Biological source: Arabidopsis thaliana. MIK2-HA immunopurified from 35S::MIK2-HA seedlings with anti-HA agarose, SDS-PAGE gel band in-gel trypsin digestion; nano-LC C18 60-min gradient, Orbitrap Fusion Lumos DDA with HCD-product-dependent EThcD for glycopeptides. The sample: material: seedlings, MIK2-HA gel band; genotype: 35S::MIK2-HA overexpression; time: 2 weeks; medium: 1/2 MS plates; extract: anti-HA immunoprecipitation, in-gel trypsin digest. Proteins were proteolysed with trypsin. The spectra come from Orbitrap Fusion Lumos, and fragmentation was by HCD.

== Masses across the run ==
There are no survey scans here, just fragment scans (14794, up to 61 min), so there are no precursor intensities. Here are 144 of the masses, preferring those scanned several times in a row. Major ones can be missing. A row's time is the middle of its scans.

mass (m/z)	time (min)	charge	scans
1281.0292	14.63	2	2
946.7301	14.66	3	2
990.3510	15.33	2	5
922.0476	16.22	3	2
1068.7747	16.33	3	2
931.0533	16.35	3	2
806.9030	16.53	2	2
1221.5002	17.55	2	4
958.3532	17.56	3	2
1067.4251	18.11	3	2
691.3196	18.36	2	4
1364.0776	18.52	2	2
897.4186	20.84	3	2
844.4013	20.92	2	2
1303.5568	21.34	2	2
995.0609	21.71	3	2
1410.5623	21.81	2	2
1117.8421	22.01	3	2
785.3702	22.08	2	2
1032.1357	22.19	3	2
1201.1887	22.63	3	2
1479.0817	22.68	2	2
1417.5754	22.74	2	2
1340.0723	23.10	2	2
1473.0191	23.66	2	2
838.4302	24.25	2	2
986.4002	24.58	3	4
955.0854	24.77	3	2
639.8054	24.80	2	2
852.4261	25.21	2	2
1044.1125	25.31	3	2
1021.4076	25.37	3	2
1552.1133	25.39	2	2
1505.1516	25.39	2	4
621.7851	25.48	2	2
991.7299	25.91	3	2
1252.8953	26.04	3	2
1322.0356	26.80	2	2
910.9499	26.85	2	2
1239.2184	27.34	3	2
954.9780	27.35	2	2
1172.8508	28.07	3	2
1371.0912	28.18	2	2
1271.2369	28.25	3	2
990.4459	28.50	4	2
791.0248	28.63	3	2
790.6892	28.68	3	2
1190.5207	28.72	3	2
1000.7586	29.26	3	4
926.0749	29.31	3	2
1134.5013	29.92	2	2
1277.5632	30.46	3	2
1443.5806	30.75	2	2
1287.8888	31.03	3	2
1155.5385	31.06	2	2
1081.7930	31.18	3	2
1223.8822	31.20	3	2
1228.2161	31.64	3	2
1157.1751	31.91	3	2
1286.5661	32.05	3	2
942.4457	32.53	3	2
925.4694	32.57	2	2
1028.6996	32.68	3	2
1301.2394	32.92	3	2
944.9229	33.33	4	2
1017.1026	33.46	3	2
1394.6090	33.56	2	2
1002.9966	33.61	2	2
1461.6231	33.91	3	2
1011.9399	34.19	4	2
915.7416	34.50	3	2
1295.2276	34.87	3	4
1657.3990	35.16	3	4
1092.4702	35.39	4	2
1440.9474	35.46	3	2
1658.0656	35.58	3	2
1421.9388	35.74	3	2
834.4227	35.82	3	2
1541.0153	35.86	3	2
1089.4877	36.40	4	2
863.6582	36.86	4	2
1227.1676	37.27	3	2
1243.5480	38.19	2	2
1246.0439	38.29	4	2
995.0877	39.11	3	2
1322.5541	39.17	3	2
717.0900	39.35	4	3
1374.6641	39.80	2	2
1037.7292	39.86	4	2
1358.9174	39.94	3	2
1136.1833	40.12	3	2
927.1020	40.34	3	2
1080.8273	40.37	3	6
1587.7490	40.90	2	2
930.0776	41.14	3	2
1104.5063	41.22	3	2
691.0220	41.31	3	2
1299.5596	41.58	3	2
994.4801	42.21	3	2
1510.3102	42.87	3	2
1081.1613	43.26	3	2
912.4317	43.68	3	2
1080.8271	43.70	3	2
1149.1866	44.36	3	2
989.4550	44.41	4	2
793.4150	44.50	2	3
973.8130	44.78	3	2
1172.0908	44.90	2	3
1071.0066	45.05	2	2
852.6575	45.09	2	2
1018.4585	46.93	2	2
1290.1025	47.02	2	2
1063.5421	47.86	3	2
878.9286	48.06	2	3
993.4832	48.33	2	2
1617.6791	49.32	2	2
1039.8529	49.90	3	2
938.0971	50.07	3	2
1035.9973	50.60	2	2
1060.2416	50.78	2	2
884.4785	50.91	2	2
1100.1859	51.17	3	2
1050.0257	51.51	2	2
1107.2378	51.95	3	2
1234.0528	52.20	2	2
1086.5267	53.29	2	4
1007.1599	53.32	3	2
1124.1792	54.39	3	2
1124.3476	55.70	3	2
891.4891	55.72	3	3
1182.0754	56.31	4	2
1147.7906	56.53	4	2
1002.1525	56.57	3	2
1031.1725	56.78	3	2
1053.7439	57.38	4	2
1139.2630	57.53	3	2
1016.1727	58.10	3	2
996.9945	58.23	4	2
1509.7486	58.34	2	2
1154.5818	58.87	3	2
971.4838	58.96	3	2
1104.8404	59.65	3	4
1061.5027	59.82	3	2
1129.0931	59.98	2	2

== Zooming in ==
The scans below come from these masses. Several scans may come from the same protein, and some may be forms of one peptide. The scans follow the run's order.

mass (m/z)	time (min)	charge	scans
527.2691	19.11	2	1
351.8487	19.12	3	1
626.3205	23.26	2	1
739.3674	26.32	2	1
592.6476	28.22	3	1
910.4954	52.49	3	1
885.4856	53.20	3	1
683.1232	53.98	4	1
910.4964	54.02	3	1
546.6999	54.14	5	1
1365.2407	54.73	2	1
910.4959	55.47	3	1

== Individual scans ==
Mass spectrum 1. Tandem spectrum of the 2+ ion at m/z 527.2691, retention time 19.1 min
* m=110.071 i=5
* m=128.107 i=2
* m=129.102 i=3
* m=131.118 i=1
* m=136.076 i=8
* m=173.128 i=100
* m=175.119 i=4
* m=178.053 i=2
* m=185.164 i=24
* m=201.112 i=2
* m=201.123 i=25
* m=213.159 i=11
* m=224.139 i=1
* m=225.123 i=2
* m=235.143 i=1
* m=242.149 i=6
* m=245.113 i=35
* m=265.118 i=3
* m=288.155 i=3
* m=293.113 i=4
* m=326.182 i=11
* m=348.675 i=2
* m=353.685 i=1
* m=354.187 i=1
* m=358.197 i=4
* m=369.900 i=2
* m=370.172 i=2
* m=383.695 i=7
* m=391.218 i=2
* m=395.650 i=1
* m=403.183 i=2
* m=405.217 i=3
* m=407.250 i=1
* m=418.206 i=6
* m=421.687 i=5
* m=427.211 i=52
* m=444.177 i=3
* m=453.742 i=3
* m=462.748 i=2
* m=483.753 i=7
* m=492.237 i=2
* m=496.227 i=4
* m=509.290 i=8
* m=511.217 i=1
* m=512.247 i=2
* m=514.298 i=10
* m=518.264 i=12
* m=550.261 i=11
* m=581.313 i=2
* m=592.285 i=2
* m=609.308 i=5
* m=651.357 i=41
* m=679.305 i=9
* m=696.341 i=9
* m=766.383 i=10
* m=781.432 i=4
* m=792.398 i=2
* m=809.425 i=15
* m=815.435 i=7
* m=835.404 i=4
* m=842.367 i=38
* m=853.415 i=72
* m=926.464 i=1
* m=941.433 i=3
Marked peaks: {"245.113": "y2 +PE", "358.197": "y3 +L", "514.298": "y4 +R", "651.357": "y5 +H", "326.182": "y5²⁺", "766.383": "y6 +D", "383.695": "y6²⁺", "853.415": "y7 +S", "427.211": "y7²⁺", "483.753": "y8²⁺ +I", "201.123": "b2 +SI", "288.155": "b3 +S", "403.183": "b4 +D", "696.341": "b6 +HR", "348.675": "b6²⁺", "809.425": "b7 +L", "405.217": "b7²⁺", "453.742": "b8²⁺ +P", "835.404": "y7-H2O", "418.206": "y7-H2O²⁺", "792.398": "b7-NH3", "173.128": "a2", "781.432": "a7", "518.264": "precursor-H2O²⁺", "407.250": "HRL internal", "496.227": "SDHR internal", "110.071": "imm(H)"}
Assignment: SISDHRLPE
Estimated probability: 99%

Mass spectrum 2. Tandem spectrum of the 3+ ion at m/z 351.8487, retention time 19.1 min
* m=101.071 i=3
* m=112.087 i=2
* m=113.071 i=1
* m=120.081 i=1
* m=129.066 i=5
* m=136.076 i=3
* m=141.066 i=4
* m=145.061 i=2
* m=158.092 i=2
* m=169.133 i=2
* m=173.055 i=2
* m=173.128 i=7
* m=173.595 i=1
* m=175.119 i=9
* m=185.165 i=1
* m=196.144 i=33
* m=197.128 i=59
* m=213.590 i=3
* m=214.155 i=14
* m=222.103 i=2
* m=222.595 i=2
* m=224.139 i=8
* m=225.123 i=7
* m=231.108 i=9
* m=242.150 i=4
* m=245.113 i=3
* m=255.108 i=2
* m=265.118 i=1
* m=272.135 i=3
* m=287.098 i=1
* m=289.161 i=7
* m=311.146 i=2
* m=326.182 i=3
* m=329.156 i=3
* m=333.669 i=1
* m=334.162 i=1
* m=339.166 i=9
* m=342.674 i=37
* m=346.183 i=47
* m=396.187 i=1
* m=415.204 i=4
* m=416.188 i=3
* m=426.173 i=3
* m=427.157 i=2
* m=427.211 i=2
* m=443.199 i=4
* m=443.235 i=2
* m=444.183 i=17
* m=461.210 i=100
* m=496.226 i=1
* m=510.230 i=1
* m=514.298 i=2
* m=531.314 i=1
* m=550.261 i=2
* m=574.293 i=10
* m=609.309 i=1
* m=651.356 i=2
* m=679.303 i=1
Marked peaks: {"245.113": "y2 +PE", "514.298": "y4 +RL", "651.356": "y5 +H", "326.182": "y5²⁺", "427.211": "y7²⁺ +SD", "173.128": "a2", "112.087": "imm(R-NH3)"}
Assignment: SISDHRLPE
Estimated probability: 45%

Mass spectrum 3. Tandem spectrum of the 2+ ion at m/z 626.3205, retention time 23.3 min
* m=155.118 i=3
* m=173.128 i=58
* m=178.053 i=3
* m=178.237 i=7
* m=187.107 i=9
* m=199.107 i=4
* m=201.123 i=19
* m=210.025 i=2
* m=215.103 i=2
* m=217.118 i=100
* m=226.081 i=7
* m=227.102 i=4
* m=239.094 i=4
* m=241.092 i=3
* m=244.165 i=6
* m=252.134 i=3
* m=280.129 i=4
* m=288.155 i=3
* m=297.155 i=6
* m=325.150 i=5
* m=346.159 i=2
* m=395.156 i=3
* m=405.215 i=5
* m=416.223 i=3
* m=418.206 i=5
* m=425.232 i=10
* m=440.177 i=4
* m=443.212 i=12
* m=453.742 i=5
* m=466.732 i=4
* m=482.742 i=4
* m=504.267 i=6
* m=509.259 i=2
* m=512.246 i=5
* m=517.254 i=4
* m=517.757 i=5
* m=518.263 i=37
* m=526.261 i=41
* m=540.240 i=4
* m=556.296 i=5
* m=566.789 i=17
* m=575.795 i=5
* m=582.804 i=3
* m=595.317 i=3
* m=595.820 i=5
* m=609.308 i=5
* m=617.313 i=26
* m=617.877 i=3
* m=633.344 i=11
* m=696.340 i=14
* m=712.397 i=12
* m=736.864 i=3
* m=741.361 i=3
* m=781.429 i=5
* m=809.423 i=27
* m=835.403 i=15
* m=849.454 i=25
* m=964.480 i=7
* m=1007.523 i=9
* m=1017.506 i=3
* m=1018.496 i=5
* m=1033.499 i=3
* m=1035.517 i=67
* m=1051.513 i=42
Compared with scan 1, the neutral mass is about 198.10 Da heavier. The peaks in common include that scan's b2, b3, b6, b7, b7²⁺ and b8²⁺. Shifted by that mass, divided by the ion's charge: that scan's y2 to 443.212 (y4 here), y3 to 556.296 (y5 here), y4 to 712.397 (y6 here), y5 to 849.454 (y7 here), y5²⁺ to 425.232 (y7²⁺ here).
Marked peaks: {"217.118": "y2 +PT", "346.159": "y3 +E", "443.212": "y4 +P", "556.296": "y5 +L", "712.397": "y6 +R", "849.454": "y7 +H", "425.232": "y7²⁺", "964.480": "y8 +D", "482.742": "y8²⁺", "1051.513": "y9 +S", "526.261": "y9²⁺", "582.804": "y10²⁺ +I", "201.123": "b2 +SI", "288.155": "b3 +S", "540.240": "b5 +DH", "696.340": "b6 +R", "809.423": "b7 +L", "405.215": "b7²⁺", "453.742": "b8²⁺ +P", "1035.517": "b9 +E", "518.263": "b9²⁺", "566.789": "b10²⁺ +P", "199.107": "y2-H2O", "416.223": "y7-H2O²⁺", "1033.499": "y9-H2O", "517.254": "y9-H2O²⁺", "1017.506": "b9-H2O", "1018.496": "b9-NH3", "509.259": "b9-H2O²⁺", "173.128": "a2", "512.246": "a5", "781.429": "a7", "1007.523": "a9", "617.313": "precursor-H2O²⁺", "227.102": "PE internal", "517.757": "y9-H2O²⁺ M+1"}
Assignment: SISDHRLPEPT
Estimated probability: 99%

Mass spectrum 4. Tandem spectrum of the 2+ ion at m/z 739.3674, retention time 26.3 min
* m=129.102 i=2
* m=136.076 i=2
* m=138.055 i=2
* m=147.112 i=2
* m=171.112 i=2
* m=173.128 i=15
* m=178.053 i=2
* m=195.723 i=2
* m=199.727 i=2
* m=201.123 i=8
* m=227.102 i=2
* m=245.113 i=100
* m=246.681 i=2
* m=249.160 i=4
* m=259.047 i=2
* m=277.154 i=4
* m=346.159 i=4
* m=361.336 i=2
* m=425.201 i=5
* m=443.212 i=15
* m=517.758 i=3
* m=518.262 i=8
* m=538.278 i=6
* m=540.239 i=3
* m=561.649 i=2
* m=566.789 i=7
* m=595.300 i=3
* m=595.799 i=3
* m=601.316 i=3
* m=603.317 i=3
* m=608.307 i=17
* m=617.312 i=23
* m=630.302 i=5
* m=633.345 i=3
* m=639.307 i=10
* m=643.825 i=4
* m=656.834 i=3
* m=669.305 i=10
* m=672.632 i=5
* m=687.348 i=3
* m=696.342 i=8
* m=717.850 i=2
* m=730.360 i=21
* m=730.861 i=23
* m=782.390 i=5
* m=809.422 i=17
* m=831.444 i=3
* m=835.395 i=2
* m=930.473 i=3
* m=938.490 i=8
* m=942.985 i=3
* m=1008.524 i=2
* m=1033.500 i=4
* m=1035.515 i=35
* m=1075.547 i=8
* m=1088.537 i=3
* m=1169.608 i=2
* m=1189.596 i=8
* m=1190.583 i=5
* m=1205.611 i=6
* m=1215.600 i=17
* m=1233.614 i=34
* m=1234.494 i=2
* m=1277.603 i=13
Against scan 3, the neutral mass is about 226.09 Da heavier. Recurring here: that scan's b2, b5, b6, b7, b9, b9²⁺ and b10²⁺. Moved by the same mass: scan 3's y2 to 443.212 (y4 here), y4 to 669.305 (y6 here), y5 to 782.390 (y7 here), y6 to 938.490 (y8 here), y7 to 1075.547 (y9 here).
Marked peaks: {"245.113": "y2 +PE", "346.159": "y3 +T", "443.212": "y4 +P", "669.305": "y6 +PE", "782.390": "y7 +L", "938.490": "y8 +R", "1075.547": "y9 +H", "538.278": "y9²⁺", "1190.583": "y10 +D", "1277.603": "y11 +S", "639.307": "y11²⁺", "201.123": "b2 +SI", "540.239": "b5 +SDH", "696.342": "b6 +R", "809.422": "b7 +L", "1035.515": "b9 +PE", "518.262": "b9²⁺", "566.789": "b10²⁺ +P", "1233.614": "b11 +T", "617.312": "b11²⁺", "227.102": "y2-H2O", "425.201": "y4-H2O", "630.302": "y11-H2O²⁺", "1215.600": "b11-H2O", "608.307": "b11-H2O²⁺", "656.834": "b12-H2O²⁺", "173.128": "a2", "730.360": "precursor-H2O²⁺", "730.861": "precursor-H2O²⁺ M+1"}
Assignment: SISDHRLPEPTPE
Estimated probability: 99%

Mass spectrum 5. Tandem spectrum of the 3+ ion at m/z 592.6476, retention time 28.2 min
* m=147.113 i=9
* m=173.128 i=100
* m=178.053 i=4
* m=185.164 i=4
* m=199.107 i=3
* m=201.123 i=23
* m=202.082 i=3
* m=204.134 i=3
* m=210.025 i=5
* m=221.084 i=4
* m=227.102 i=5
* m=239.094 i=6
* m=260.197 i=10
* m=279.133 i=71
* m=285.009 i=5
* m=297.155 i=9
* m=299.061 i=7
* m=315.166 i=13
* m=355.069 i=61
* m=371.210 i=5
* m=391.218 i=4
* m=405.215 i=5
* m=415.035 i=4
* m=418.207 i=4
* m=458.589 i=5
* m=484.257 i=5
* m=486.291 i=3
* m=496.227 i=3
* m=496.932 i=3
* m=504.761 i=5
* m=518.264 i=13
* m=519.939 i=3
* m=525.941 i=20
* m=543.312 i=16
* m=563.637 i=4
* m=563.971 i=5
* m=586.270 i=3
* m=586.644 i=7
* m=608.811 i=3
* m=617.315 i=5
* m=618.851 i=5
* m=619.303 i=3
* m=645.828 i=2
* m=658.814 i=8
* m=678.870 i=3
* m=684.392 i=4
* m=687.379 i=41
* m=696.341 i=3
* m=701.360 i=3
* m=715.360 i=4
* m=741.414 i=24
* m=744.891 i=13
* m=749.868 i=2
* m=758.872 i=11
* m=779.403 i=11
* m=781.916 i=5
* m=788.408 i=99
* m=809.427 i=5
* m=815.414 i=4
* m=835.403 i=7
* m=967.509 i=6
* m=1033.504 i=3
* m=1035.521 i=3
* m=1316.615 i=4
Relative to scan 4, this peptide measures about 298.20 Da heavier. Recurring here: that scan's b2, b6, b7, b9, b9²⁺ and b11²⁺. Shifted by that mass, divided by the ion's charge: that scan's y2 to 543.312 (y4 here), y4 to 741.414 (y6 here), y6 to 967.509 (y8 here), y9²⁺ to 687.379 (y11²⁺ here), y11²⁺ to 788.408 (y13²⁺ here).
Marked peaks: {"147.113": "y1 +K", "260.197": "y2 +I", "543.312": "y4 +PE[+57.0215]", "741.414": "y6 +PT", "371.210": "y6²⁺", "967.509": "y8 +PE", "484.257": "y8²⁺", "618.851": "y10²⁺ +RL", "687.379": "y11²⁺ +H", "744.891": "y12²⁺ +D", "496.932": "y12³⁺", "788.408": "y13²⁺ +S", "525.941": "y13³⁺", "563.637": "y14³⁺ +I", "201.123": "b2 +SI", "696.341": "b6", "809.427": "b7 +L", "405.215": "b7²⁺", "1035.521": "b9 +PE", "518.264": "b9²⁺", "617.315": "b11²⁺ +PT", "758.872": "b13²⁺ +PE[+57.0215]", "815.414": "b14²⁺ +I", "678.870": "y11-NH3²⁺", "779.403": "y13-H2O²⁺", "749.868": "b13-H2O²⁺", "173.128": "a2", "586.644": "precursor-H2O³⁺", "199.107": "PT internal", "227.102": "PE internal", "496.227": "SDHR internal", "563.971": "y14³⁺ M+1"}
Assignment: SISDHRLPEPTPE[+57.0215]IK
Estimated probability: 75%

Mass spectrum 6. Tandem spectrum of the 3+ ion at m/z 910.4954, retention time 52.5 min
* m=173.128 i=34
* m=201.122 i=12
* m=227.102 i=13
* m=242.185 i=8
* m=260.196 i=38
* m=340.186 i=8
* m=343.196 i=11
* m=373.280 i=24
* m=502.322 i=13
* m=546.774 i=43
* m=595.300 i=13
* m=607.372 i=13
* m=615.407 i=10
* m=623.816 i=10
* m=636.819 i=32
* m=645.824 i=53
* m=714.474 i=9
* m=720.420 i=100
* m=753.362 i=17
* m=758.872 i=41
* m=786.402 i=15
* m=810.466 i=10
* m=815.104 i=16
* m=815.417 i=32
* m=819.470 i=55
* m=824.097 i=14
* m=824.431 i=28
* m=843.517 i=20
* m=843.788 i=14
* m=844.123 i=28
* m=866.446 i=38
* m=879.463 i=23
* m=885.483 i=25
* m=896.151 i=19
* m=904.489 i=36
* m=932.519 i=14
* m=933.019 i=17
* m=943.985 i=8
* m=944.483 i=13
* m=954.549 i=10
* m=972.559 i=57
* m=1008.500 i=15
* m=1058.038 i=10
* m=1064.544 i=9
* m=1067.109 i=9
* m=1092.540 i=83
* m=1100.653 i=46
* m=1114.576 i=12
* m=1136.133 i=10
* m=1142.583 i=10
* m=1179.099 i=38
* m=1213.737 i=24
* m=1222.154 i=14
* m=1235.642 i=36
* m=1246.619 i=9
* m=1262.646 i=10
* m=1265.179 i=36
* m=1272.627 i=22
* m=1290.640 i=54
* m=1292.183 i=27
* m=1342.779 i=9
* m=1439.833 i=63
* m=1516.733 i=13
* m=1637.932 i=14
Marked peaks: {"260.196": "y2 +LK", "373.280": "y3 +I", "502.322": "y4 +E", "615.407": "y5 +L", "714.474": "y6 +V", "843.517": "y7 +E", "972.559": "y8 +E", "1100.653": "y9 +K", "1213.737": "y10 +I", "607.372": "y10²⁺", "1342.779": "y11 +E", "1439.833": "y12 +P", "720.420": "y12²⁺", "1637.932": "y14 +PT", "819.470": "y14²⁺", "932.519": "y16²⁺ +PE", "1067.109": "y18²⁺ +RL", "1265.179": "y21²⁺ +SD[+57.0215]H", "843.788": "y21³⁺", "201.122": "b2 +SI", "753.362": "b6", "866.446": "b7 +L", "1092.540": "b9 +PE", "546.774": "b9²⁺", "595.300": "b10²⁺ +P", "1290.640": "b11 +T", "645.824": "b11²⁺", "1516.733": "b13 +PE", "758.872": "b13²⁺", "815.417": "b14²⁺ +I", "879.463": "b15²⁺ +K", "943.985": "b16²⁺ +E", "1008.500": "b17²⁺ +E", "1058.038": "b18²⁺ +V", "1114.576": "b19²⁺ +L", "1179.099": "b20²⁺ +E", "1235.642": "b21²⁺ +I", "1292.183": "b22²⁺ +L", "242.185": "y2-H2O", "954.549": "y8-H2O", "810.466": "y14-H2O²⁺", "1272.627": "b11-H2O", "636.819": "b11-H2O²⁺", "173.128": "a2", "1064.544": "a9", "1262.646": "a11", "904.489": "precursor-H2O³⁺", "227.102": "PE internal", "340.186": "LPE internal", "844.123": "y21³⁺ M+1", "933.019": "y16²⁺ M+1", "944.483": "b16²⁺ M+1"}
Assignment: SISD[+57.0215]HRLPEPTPEIKEEVLEILK
Estimated probability: 40%
Runners-up: SISDH[+57.0215]RLPEPTPEIKEEVLEILK, probability 35%

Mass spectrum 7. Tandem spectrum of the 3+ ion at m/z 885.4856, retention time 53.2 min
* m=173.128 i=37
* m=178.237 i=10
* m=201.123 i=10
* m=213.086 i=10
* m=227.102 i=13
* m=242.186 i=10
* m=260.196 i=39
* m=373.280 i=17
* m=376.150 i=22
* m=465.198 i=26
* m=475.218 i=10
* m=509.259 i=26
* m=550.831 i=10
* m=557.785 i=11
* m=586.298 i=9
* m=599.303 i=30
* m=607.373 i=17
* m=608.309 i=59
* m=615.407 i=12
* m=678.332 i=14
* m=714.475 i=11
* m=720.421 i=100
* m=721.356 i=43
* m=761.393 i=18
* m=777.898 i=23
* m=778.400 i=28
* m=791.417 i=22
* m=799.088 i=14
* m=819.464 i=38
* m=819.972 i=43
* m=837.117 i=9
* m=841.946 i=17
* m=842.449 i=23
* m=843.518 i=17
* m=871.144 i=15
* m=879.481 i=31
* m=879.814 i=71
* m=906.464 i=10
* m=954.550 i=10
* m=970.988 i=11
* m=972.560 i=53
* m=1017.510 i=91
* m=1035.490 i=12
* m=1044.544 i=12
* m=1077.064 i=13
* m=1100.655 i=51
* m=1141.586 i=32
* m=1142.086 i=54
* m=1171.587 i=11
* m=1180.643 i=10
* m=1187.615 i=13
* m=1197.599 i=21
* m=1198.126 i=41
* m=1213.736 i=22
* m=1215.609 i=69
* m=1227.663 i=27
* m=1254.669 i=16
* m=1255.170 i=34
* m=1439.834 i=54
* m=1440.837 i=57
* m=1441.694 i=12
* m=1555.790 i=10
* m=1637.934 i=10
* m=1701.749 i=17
Marked peaks: {"260.196": "y2 +LK", "373.280": "y3 +I", "615.407": "y5 +LE", "714.475": "y6 +V", "843.518": "y7 +E", "972.560": "y8 +E", "1100.655": "y9 +K", "550.831": "y9²⁺", "1213.736": "y10 +I", "607.373": "y10²⁺", "1439.834": "y12 +PE", "720.421": "y12²⁺", "1637.934": "y14 +PT", "819.464": "y14²⁺", "1227.663": "y21²⁺", "201.123": "b2 +SI", "678.332": "b6", "791.417": "b7 +L", "1017.510": "b9 +PE", "509.259": "b9²⁺", "557.785": "b10²⁺ +P", "1215.609": "b11 +T", "608.309": "b11²⁺", "1441.694": "b13 +PE", "721.356": "b13²⁺", "777.898": "b14²⁺ +I", "841.946": "b15²⁺ +K", "906.464": "b16²⁺ +E", "970.988": "b17²⁺ +E", "1077.064": "b19²⁺ +VL", "1141.586": "b20²⁺ +E", "1198.126": "b21²⁺ +I", "1254.669": "b22²⁺ +L", "242.186": "y2-H2O", "954.550": "y8-H2O", "1197.599": "b11-H2O", "599.303": "b11-H2O²⁺", "173.128": "a2", "1187.615": "a11", "879.481": "precursor-H2O³⁺", "879.814": "precursor-NH3³⁺", "227.102": "PE internal", "778.400": "b14²⁺ M+1", "819.972": "y14²⁺ M+1", "842.449": "b15²⁺ M+1", "1142.086": "b20²⁺ M+1", "1255.170": "b22²⁺ M+1", "1440.837": "y12 M+1"}
Assignment: SISD[-18.0106]HRLPEPTPEIKEEVLEILK
Estimated probability: 70%
Runners-up: SIS[-18.0106]DHRLPEPTPEIKEEVLEILK, probability 15%

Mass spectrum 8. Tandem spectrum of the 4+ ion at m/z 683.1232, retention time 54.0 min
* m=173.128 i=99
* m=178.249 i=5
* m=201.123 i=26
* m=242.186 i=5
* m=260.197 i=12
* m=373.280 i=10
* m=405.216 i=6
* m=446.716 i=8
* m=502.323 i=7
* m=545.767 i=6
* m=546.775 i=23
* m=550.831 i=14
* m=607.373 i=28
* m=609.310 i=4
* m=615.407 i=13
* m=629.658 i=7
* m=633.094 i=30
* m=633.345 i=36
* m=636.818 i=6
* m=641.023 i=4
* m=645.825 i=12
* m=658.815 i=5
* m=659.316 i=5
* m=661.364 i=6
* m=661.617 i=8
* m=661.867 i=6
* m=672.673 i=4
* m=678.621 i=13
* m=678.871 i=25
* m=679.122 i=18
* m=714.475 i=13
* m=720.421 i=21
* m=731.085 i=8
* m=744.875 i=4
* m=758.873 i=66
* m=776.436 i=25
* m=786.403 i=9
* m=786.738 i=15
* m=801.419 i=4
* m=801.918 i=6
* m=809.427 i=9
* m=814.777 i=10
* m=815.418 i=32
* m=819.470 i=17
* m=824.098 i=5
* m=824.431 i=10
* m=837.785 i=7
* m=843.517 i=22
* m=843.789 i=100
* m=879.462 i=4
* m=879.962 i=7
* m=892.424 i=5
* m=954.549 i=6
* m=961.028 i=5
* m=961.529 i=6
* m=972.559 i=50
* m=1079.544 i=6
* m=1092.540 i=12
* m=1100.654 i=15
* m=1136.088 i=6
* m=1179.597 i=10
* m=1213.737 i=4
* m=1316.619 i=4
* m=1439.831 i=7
Relative to scan 3, the neutral mass is about 1477.84 Da heavier. The peaks in common include that scan's b2, b7 and b7²⁺.
Marked peaks: {"260.197": "y2 +LK", "373.280": "y3 +I", "502.323": "y4 +E", "615.407": "y5 +L", "714.475": "y6 +V", "843.517": "y7 +E", "972.559": "y8 +E", "1100.654": "y9 +K", "550.831": "y9²⁺", "1213.737": "y10 +I", "607.373": "y10²⁺", "1439.831": "y12 +PE", "720.421": "y12²⁺", "819.470": "y14²⁺ +PT", "961.028": "y16²⁺ +PE[+57.0215]", "641.023": "y16³⁺", "776.436": "y19³⁺ +HRL", "814.777": "y20³⁺ +D", "843.789": "y21³⁺ +S", "633.094": "y21⁴⁺", "661.364": "y22⁴⁺ +I", "201.123": "b2 +SI", "809.427": "b7", "405.216": "b7²⁺", "1092.540": "b9 +PE[+57.0215]", "546.775": "b9²⁺", "645.825": "b11²⁺ +PT", "758.873": "b13²⁺ +PE", "815.418": "b14²⁺ +I", "879.462": "b15²⁺ +K", "629.658": "b16³⁺ +E", "672.673": "b17³⁺ +E", "786.403": "b20³⁺ +VLE", "824.098": "b21³⁺ +I", "242.186": "y2-H2O", "954.549": "y8-H2O", "636.818": "b11-H2O²⁺", "173.128": "a2", "678.621": "precursor-H2O⁴⁺", "678.871": "precursor-NH3⁴⁺", "633.345": "y21⁴⁺ M+1", "661.617": "y22⁴⁺ M+1", "661.867": "y22⁴⁺ M+2", "679.122": "precursor-NH3⁴⁺ M+1", "786.738": "b20³⁺ M+1", "824.431": "b21³⁺ M+1", "879.962": "b15²⁺ M+1", "961.529": "y16²⁺ M+1"}
Assignment: SISDHRLPE[+57.0215]PTPEIKEEVLEILK
Estimated probability: 75%

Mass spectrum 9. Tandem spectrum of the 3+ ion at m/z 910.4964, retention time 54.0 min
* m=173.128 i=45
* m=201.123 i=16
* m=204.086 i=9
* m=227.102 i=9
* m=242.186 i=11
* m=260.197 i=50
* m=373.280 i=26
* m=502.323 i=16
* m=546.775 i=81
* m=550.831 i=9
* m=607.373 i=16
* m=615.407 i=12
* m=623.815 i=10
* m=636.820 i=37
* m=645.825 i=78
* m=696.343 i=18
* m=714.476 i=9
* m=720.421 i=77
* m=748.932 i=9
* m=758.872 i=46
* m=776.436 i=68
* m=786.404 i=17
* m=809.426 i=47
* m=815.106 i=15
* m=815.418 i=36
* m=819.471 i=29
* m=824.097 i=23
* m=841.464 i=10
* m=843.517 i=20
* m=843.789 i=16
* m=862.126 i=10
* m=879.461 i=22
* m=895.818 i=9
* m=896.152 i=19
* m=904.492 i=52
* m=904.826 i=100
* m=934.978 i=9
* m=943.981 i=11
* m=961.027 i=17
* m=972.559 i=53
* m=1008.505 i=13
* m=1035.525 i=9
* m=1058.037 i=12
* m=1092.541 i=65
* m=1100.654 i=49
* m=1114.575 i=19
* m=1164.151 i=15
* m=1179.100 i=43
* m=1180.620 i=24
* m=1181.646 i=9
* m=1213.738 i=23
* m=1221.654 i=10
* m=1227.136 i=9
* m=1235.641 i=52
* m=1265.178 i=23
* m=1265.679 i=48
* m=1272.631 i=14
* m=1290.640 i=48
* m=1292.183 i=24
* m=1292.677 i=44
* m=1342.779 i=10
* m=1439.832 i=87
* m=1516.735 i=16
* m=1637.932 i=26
Compared with scan 4, the neutral mass is about 1251.75 Da heavier. Shared peaks include that scan's b2, b6 and b7. Moved by the same mass, divided by the ion's charge: that scan's y9²⁺ to 1164.151 (y19²⁺ here), y11²⁺ to 1265.178 (y21²⁺ here).
Marked peaks: {"260.197": "y2 +LK", "373.280": "y3 +I", "502.323": "y4 +E", "615.407": "y5 +L", "714.476": "y6 +V", "843.517": "y7 +E", "972.559": "y8 +E", "1100.654": "y9 +K", "550.831": "y9²⁺", "1213.738": "y10 +I", "607.373": "y10²⁺", "1342.779": "y11 +E", "1439.832": "y12 +P", "720.421": "y12²⁺", "1637.932": "y14 +PT", "819.471": "y14²⁺", "961.027": "y16²⁺ +PE[+57.0215]", "1164.151": "y19²⁺ +HRL", "1221.654": "y20²⁺ +D", "1265.178": "y21²⁺ +S", "843.789": "y21³⁺", "201.123": "b2 +SI", "696.343": "b6", "809.426": "b7 +L", "1092.541": "b9 +PE[+57.0215]", "546.775": "b9²⁺", "1290.640": "b11 +PT", "645.825": "b11²⁺", "1516.735": "b13 +PE", "758.872": "b13²⁺", "815.418": "b14²⁺ +I", "879.461": "b15²⁺ +K", "943.981": "b16²⁺ +E", "1008.505": "b17²⁺ +E", "1058.037": "b18²⁺ +V", "1114.575": "b19²⁺ +L", "1179.100": "b20²⁺ +E", "1235.641": "b21²⁺ +I", "1292.183": "b22²⁺ +L", "242.186": "y2-H2O", "1272.631": "b11-H2O", "636.820": "b11-H2O²⁺", "934.978": "b16-H2O²⁺", "1227.136": "b21-NH3²⁺", "173.128": "a2", "904.492": "precursor-H2O³⁺", "904.826": "precursor-NH3³⁺", "227.102": "PE internal", "1265.679": "y21²⁺ M+1", "1292.677": "b22²⁺ M+1"}
Assignment: SISDHRLPE[+57.0215]PTPEIKEEVLEILK
Estimated probability: 75%

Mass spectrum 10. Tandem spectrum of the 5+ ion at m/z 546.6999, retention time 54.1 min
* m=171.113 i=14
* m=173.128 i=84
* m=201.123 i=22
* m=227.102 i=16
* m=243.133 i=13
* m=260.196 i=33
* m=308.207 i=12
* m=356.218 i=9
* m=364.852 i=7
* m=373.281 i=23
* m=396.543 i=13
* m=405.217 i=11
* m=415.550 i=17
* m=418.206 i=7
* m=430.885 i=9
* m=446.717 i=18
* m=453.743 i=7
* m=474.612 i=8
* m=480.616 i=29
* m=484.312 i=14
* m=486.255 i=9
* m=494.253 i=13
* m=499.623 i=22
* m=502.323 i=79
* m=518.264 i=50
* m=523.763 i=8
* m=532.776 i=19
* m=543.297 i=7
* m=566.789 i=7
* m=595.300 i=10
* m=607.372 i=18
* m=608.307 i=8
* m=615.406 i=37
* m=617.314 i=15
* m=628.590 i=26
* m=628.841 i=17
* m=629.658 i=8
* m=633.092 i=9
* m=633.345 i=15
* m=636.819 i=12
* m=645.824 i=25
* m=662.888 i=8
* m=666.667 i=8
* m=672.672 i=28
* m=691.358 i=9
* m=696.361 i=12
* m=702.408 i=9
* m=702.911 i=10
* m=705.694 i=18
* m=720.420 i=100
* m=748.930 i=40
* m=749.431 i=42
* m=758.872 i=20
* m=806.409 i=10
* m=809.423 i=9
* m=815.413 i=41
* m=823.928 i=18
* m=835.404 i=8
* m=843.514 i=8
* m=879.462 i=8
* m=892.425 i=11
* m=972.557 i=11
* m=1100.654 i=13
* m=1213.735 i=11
Relative to scan 4, this peptide measures about 1251.74 Da heavier. The peaks in common include that scan's b2, b7, b9²⁺, b10²⁺ and b11²⁺.
Marked peaks: {"260.196": "y2 +LK", "373.281": "y3 +I", "502.323": "y4 +E", "615.406": "y5 +L", "308.207": "y5²⁺", "843.514": "y7 +EV", "972.557": "y8 +E", "1100.654": "y9 +K", "1213.735": "y10 +I", "607.372": "y10²⁺", "748.930": "y12²⁺ +PE[+57.0215]", "499.623": "y12³⁺", "201.123": "b2 +SI", "809.423": "b7", "405.217": "b7²⁺", "453.743": "b8²⁺ +P", "518.264": "b9²⁺ +E", "566.789": "b10²⁺ +P", "617.314": "b11²⁺ +T", "758.872": "b13²⁺ +PE[+57.0215]", "815.413": "b14²⁺ +I", "879.462": "b15²⁺ +K", "629.658": "b16³⁺ +E", "672.672": "b17³⁺ +E", "705.694": "b18³⁺ +V", "484.312": "y4-H2O", "608.307": "b11-H2O²⁺", "806.409": "b14-H2O²⁺", "173.128": "a2", "543.297": "precursor-NH3⁵⁺", "227.102": "PE internal", "243.133": "LE internal", "356.218": "LEI internal", "486.255": "KEEV internal", "749.431": "y12²⁺ M+1"}
Assignment: SISDHRLPEPTPE[+57.0215]IKEEVLEILK
Estimated probability: 65%

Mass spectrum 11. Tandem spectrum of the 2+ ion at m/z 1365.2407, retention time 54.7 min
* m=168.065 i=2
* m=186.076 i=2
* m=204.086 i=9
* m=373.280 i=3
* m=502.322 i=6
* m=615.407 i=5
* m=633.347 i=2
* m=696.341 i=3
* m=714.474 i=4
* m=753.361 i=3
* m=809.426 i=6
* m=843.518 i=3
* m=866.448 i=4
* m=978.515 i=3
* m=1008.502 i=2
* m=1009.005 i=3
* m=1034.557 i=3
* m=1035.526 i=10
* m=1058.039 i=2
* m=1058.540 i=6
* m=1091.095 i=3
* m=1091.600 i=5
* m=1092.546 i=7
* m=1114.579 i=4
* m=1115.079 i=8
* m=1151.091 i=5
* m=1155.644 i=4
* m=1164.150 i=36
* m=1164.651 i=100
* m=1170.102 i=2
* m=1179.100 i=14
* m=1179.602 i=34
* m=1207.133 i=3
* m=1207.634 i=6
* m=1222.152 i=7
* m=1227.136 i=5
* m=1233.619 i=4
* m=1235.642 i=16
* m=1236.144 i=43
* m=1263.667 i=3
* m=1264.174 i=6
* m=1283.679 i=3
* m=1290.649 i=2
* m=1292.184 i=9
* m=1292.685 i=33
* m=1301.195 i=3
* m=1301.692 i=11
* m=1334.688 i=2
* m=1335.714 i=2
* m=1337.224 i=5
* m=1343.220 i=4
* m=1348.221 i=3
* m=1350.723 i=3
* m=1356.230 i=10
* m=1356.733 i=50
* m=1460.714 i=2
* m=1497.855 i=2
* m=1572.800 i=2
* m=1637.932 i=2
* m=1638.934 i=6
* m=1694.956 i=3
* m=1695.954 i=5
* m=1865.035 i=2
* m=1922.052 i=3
Marked peaks: {"373.280": "y3 +ILK", "502.322": "y4 +E", "615.407": "y5 +L", "714.474": "y6 +V", "843.518": "y7 +E", "1694.956": "y14", "1164.150": "y19²⁺", "696.341": "b6", "809.426": "b7 +L", "1035.526": "b9 +PE", "1233.619": "b11 +PT", "1572.800": "b14 +PEI", "1008.502": "b17²⁺ +K[+57.0215]EE", "1058.039": "b18²⁺ +V", "1114.579": "b19²⁺ +L", "1179.100": "b20²⁺ +E", "1235.642": "b21²⁺ +I", "1292.184": "b22²⁺ +L", "1155.644": "y19-NH3²⁺", "1170.102": "b20-H2O²⁺", "1227.136": "b21-NH3²⁺", "1283.679": "b22-NH3²⁺", "1356.230": "precursor-H2O²⁺", "1356.733": "precursor-NH3²⁺", "1009.005": "b17²⁺ M+1", "1115.079": "b19²⁺ M+1", "1179.602": "b20²⁺ M+1", "1236.144": "b21²⁺ M+1", "1695.954": "y14 M+1"}
Assignment: SISDHRLPEPTPEIK[+57.0215]EEVLEILK
Estimated probability: 40%
Runners-up: SISDHRLPEPTPEIKE[+57.0215]EVLEILK, probability 30%

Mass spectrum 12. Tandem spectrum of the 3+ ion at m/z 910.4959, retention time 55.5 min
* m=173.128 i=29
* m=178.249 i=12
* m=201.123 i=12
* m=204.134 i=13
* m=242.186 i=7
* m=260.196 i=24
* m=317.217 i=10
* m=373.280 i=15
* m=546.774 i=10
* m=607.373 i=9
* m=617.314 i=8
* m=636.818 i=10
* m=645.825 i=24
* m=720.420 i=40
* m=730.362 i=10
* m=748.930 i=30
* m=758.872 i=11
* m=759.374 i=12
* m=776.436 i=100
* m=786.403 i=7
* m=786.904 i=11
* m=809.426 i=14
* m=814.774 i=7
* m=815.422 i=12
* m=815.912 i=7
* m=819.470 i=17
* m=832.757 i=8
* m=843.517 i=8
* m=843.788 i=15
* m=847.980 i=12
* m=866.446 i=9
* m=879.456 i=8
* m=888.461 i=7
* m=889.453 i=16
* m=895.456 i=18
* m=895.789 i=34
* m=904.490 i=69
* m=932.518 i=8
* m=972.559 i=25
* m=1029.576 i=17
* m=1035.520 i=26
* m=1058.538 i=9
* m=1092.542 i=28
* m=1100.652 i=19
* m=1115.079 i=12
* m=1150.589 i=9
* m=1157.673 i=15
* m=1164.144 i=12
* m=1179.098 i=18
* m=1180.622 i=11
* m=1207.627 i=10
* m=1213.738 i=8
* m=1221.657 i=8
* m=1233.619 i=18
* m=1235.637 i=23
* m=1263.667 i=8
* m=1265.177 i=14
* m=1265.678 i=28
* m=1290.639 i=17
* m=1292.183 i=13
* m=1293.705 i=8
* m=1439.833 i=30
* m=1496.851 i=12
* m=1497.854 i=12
Compared with scan 4, the neutral mass is about 1251.75 Da heavier. Shared peaks include scan 4's b2. Moved by the same mass, divided by the ion's charge: scan 4's y9²⁺ to 1164.144 (y19²⁺ here), y11²⁺ to 1265.177 (y21²⁺ here).
Marked peaks: {"260.196": "y2 +LK", "373.280": "y3 +I", "843.517": "y7", "972.559": "y8 +E", "1100.652": "y9 +K", "1213.738": "y10 +I", "607.373": "y10²⁺", "1439.833": "y12 +PE", "720.420": "y12²⁺", "819.470": "y14²⁺ +PT", "932.518": "y16²⁺ +PE", "1164.144": "y19²⁺ +H[+57.0215]RL", "1221.657": "y20²⁺ +D", "814.774": "y20³⁺", "1265.177": "y21²⁺ +S", "843.788": "y21³⁺", "201.123": "b2 +SI", "866.446": "b7", "1092.542": "b9 +PE", "546.774": "b9²⁺", "1290.639": "b11 +PT", "645.825": "b11²⁺", "758.872": "b13²⁺ +PE", "879.456": "b15²⁺ +IK", "1179.098": "b20²⁺", "1235.637": "b21²⁺ +I", "1292.183": "b22²⁺ +L", "242.186": "y2-H2O", "636.818": "b11-H2O²⁺", "173.128": "a2", "904.490": "precursor-H2O³⁺", "759.374": "b13²⁺ M+1", "1265.678": "y21²⁺ M+1"}
Assignment: SISDH[+57.0215]RLPEPTPEIKEEVLEILK
Estimated probability: 55%
Runners-up: SISD[+57.0215]HRLPEPTPEIKEEVLEILK, probability 10%; SISDHRLPE[+57.0215]PTPEIKEEVLEILK, probability 5%

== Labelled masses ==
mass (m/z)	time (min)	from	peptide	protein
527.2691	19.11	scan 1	SISDHRLPE	MIK2
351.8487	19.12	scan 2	SISDHRLPE (only a guess)	MIK2, if the peptide is right
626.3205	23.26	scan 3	SISDHRLPEPT	MIK2
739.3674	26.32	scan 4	SISDHRLPEPTPE	MIK2
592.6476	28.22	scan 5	SISDHRLPEPTPE[+57.0215]IK (uncertain)	MIK2, if the peptide is right
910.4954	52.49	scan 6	SISD[+57.0215]HRLPEPTPEIKEEVLEILK (only a guess)	MIK2, if the peptide is right
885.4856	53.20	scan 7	SISD[-18.0106]HRLPEPTPEIKEEVLEILK (site uncertain)	MIK2
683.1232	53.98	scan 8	SISDHRLPE[+57.0215]PTPEIKEEVLEILK (uncertain)	MIK2, if the peptide is right
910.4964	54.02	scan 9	SISDHRLPE[+57.0215]PTPEIKEEVLEILK (uncertain)	MIK2, if the peptide is right
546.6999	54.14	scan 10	SISDHRLPEPTPE[+57.0215]IKEEVLEILK (uncertain)	MIK2, if the peptide is right
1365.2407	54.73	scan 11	SISDHRLPEPTPEIK[+57.0215]EEVLEILK (only a guess)	MIK2, if the peptide is right
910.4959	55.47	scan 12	SISDH[+57.0215]RLPEPTPEIKEEVLEILK (uncertain)	MIK2, if the peptide is right

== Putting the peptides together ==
- Scans 1, 3, 4 and 7: 4 peptides of MDIS1-interacting receptor like kinase 2 (MIK2, Q8VZG8). These scans cover residues 999-1021 of its 1045 residues. Scans 2, 5, 6, 8, 9, 10, 11 and 12 may belong here too.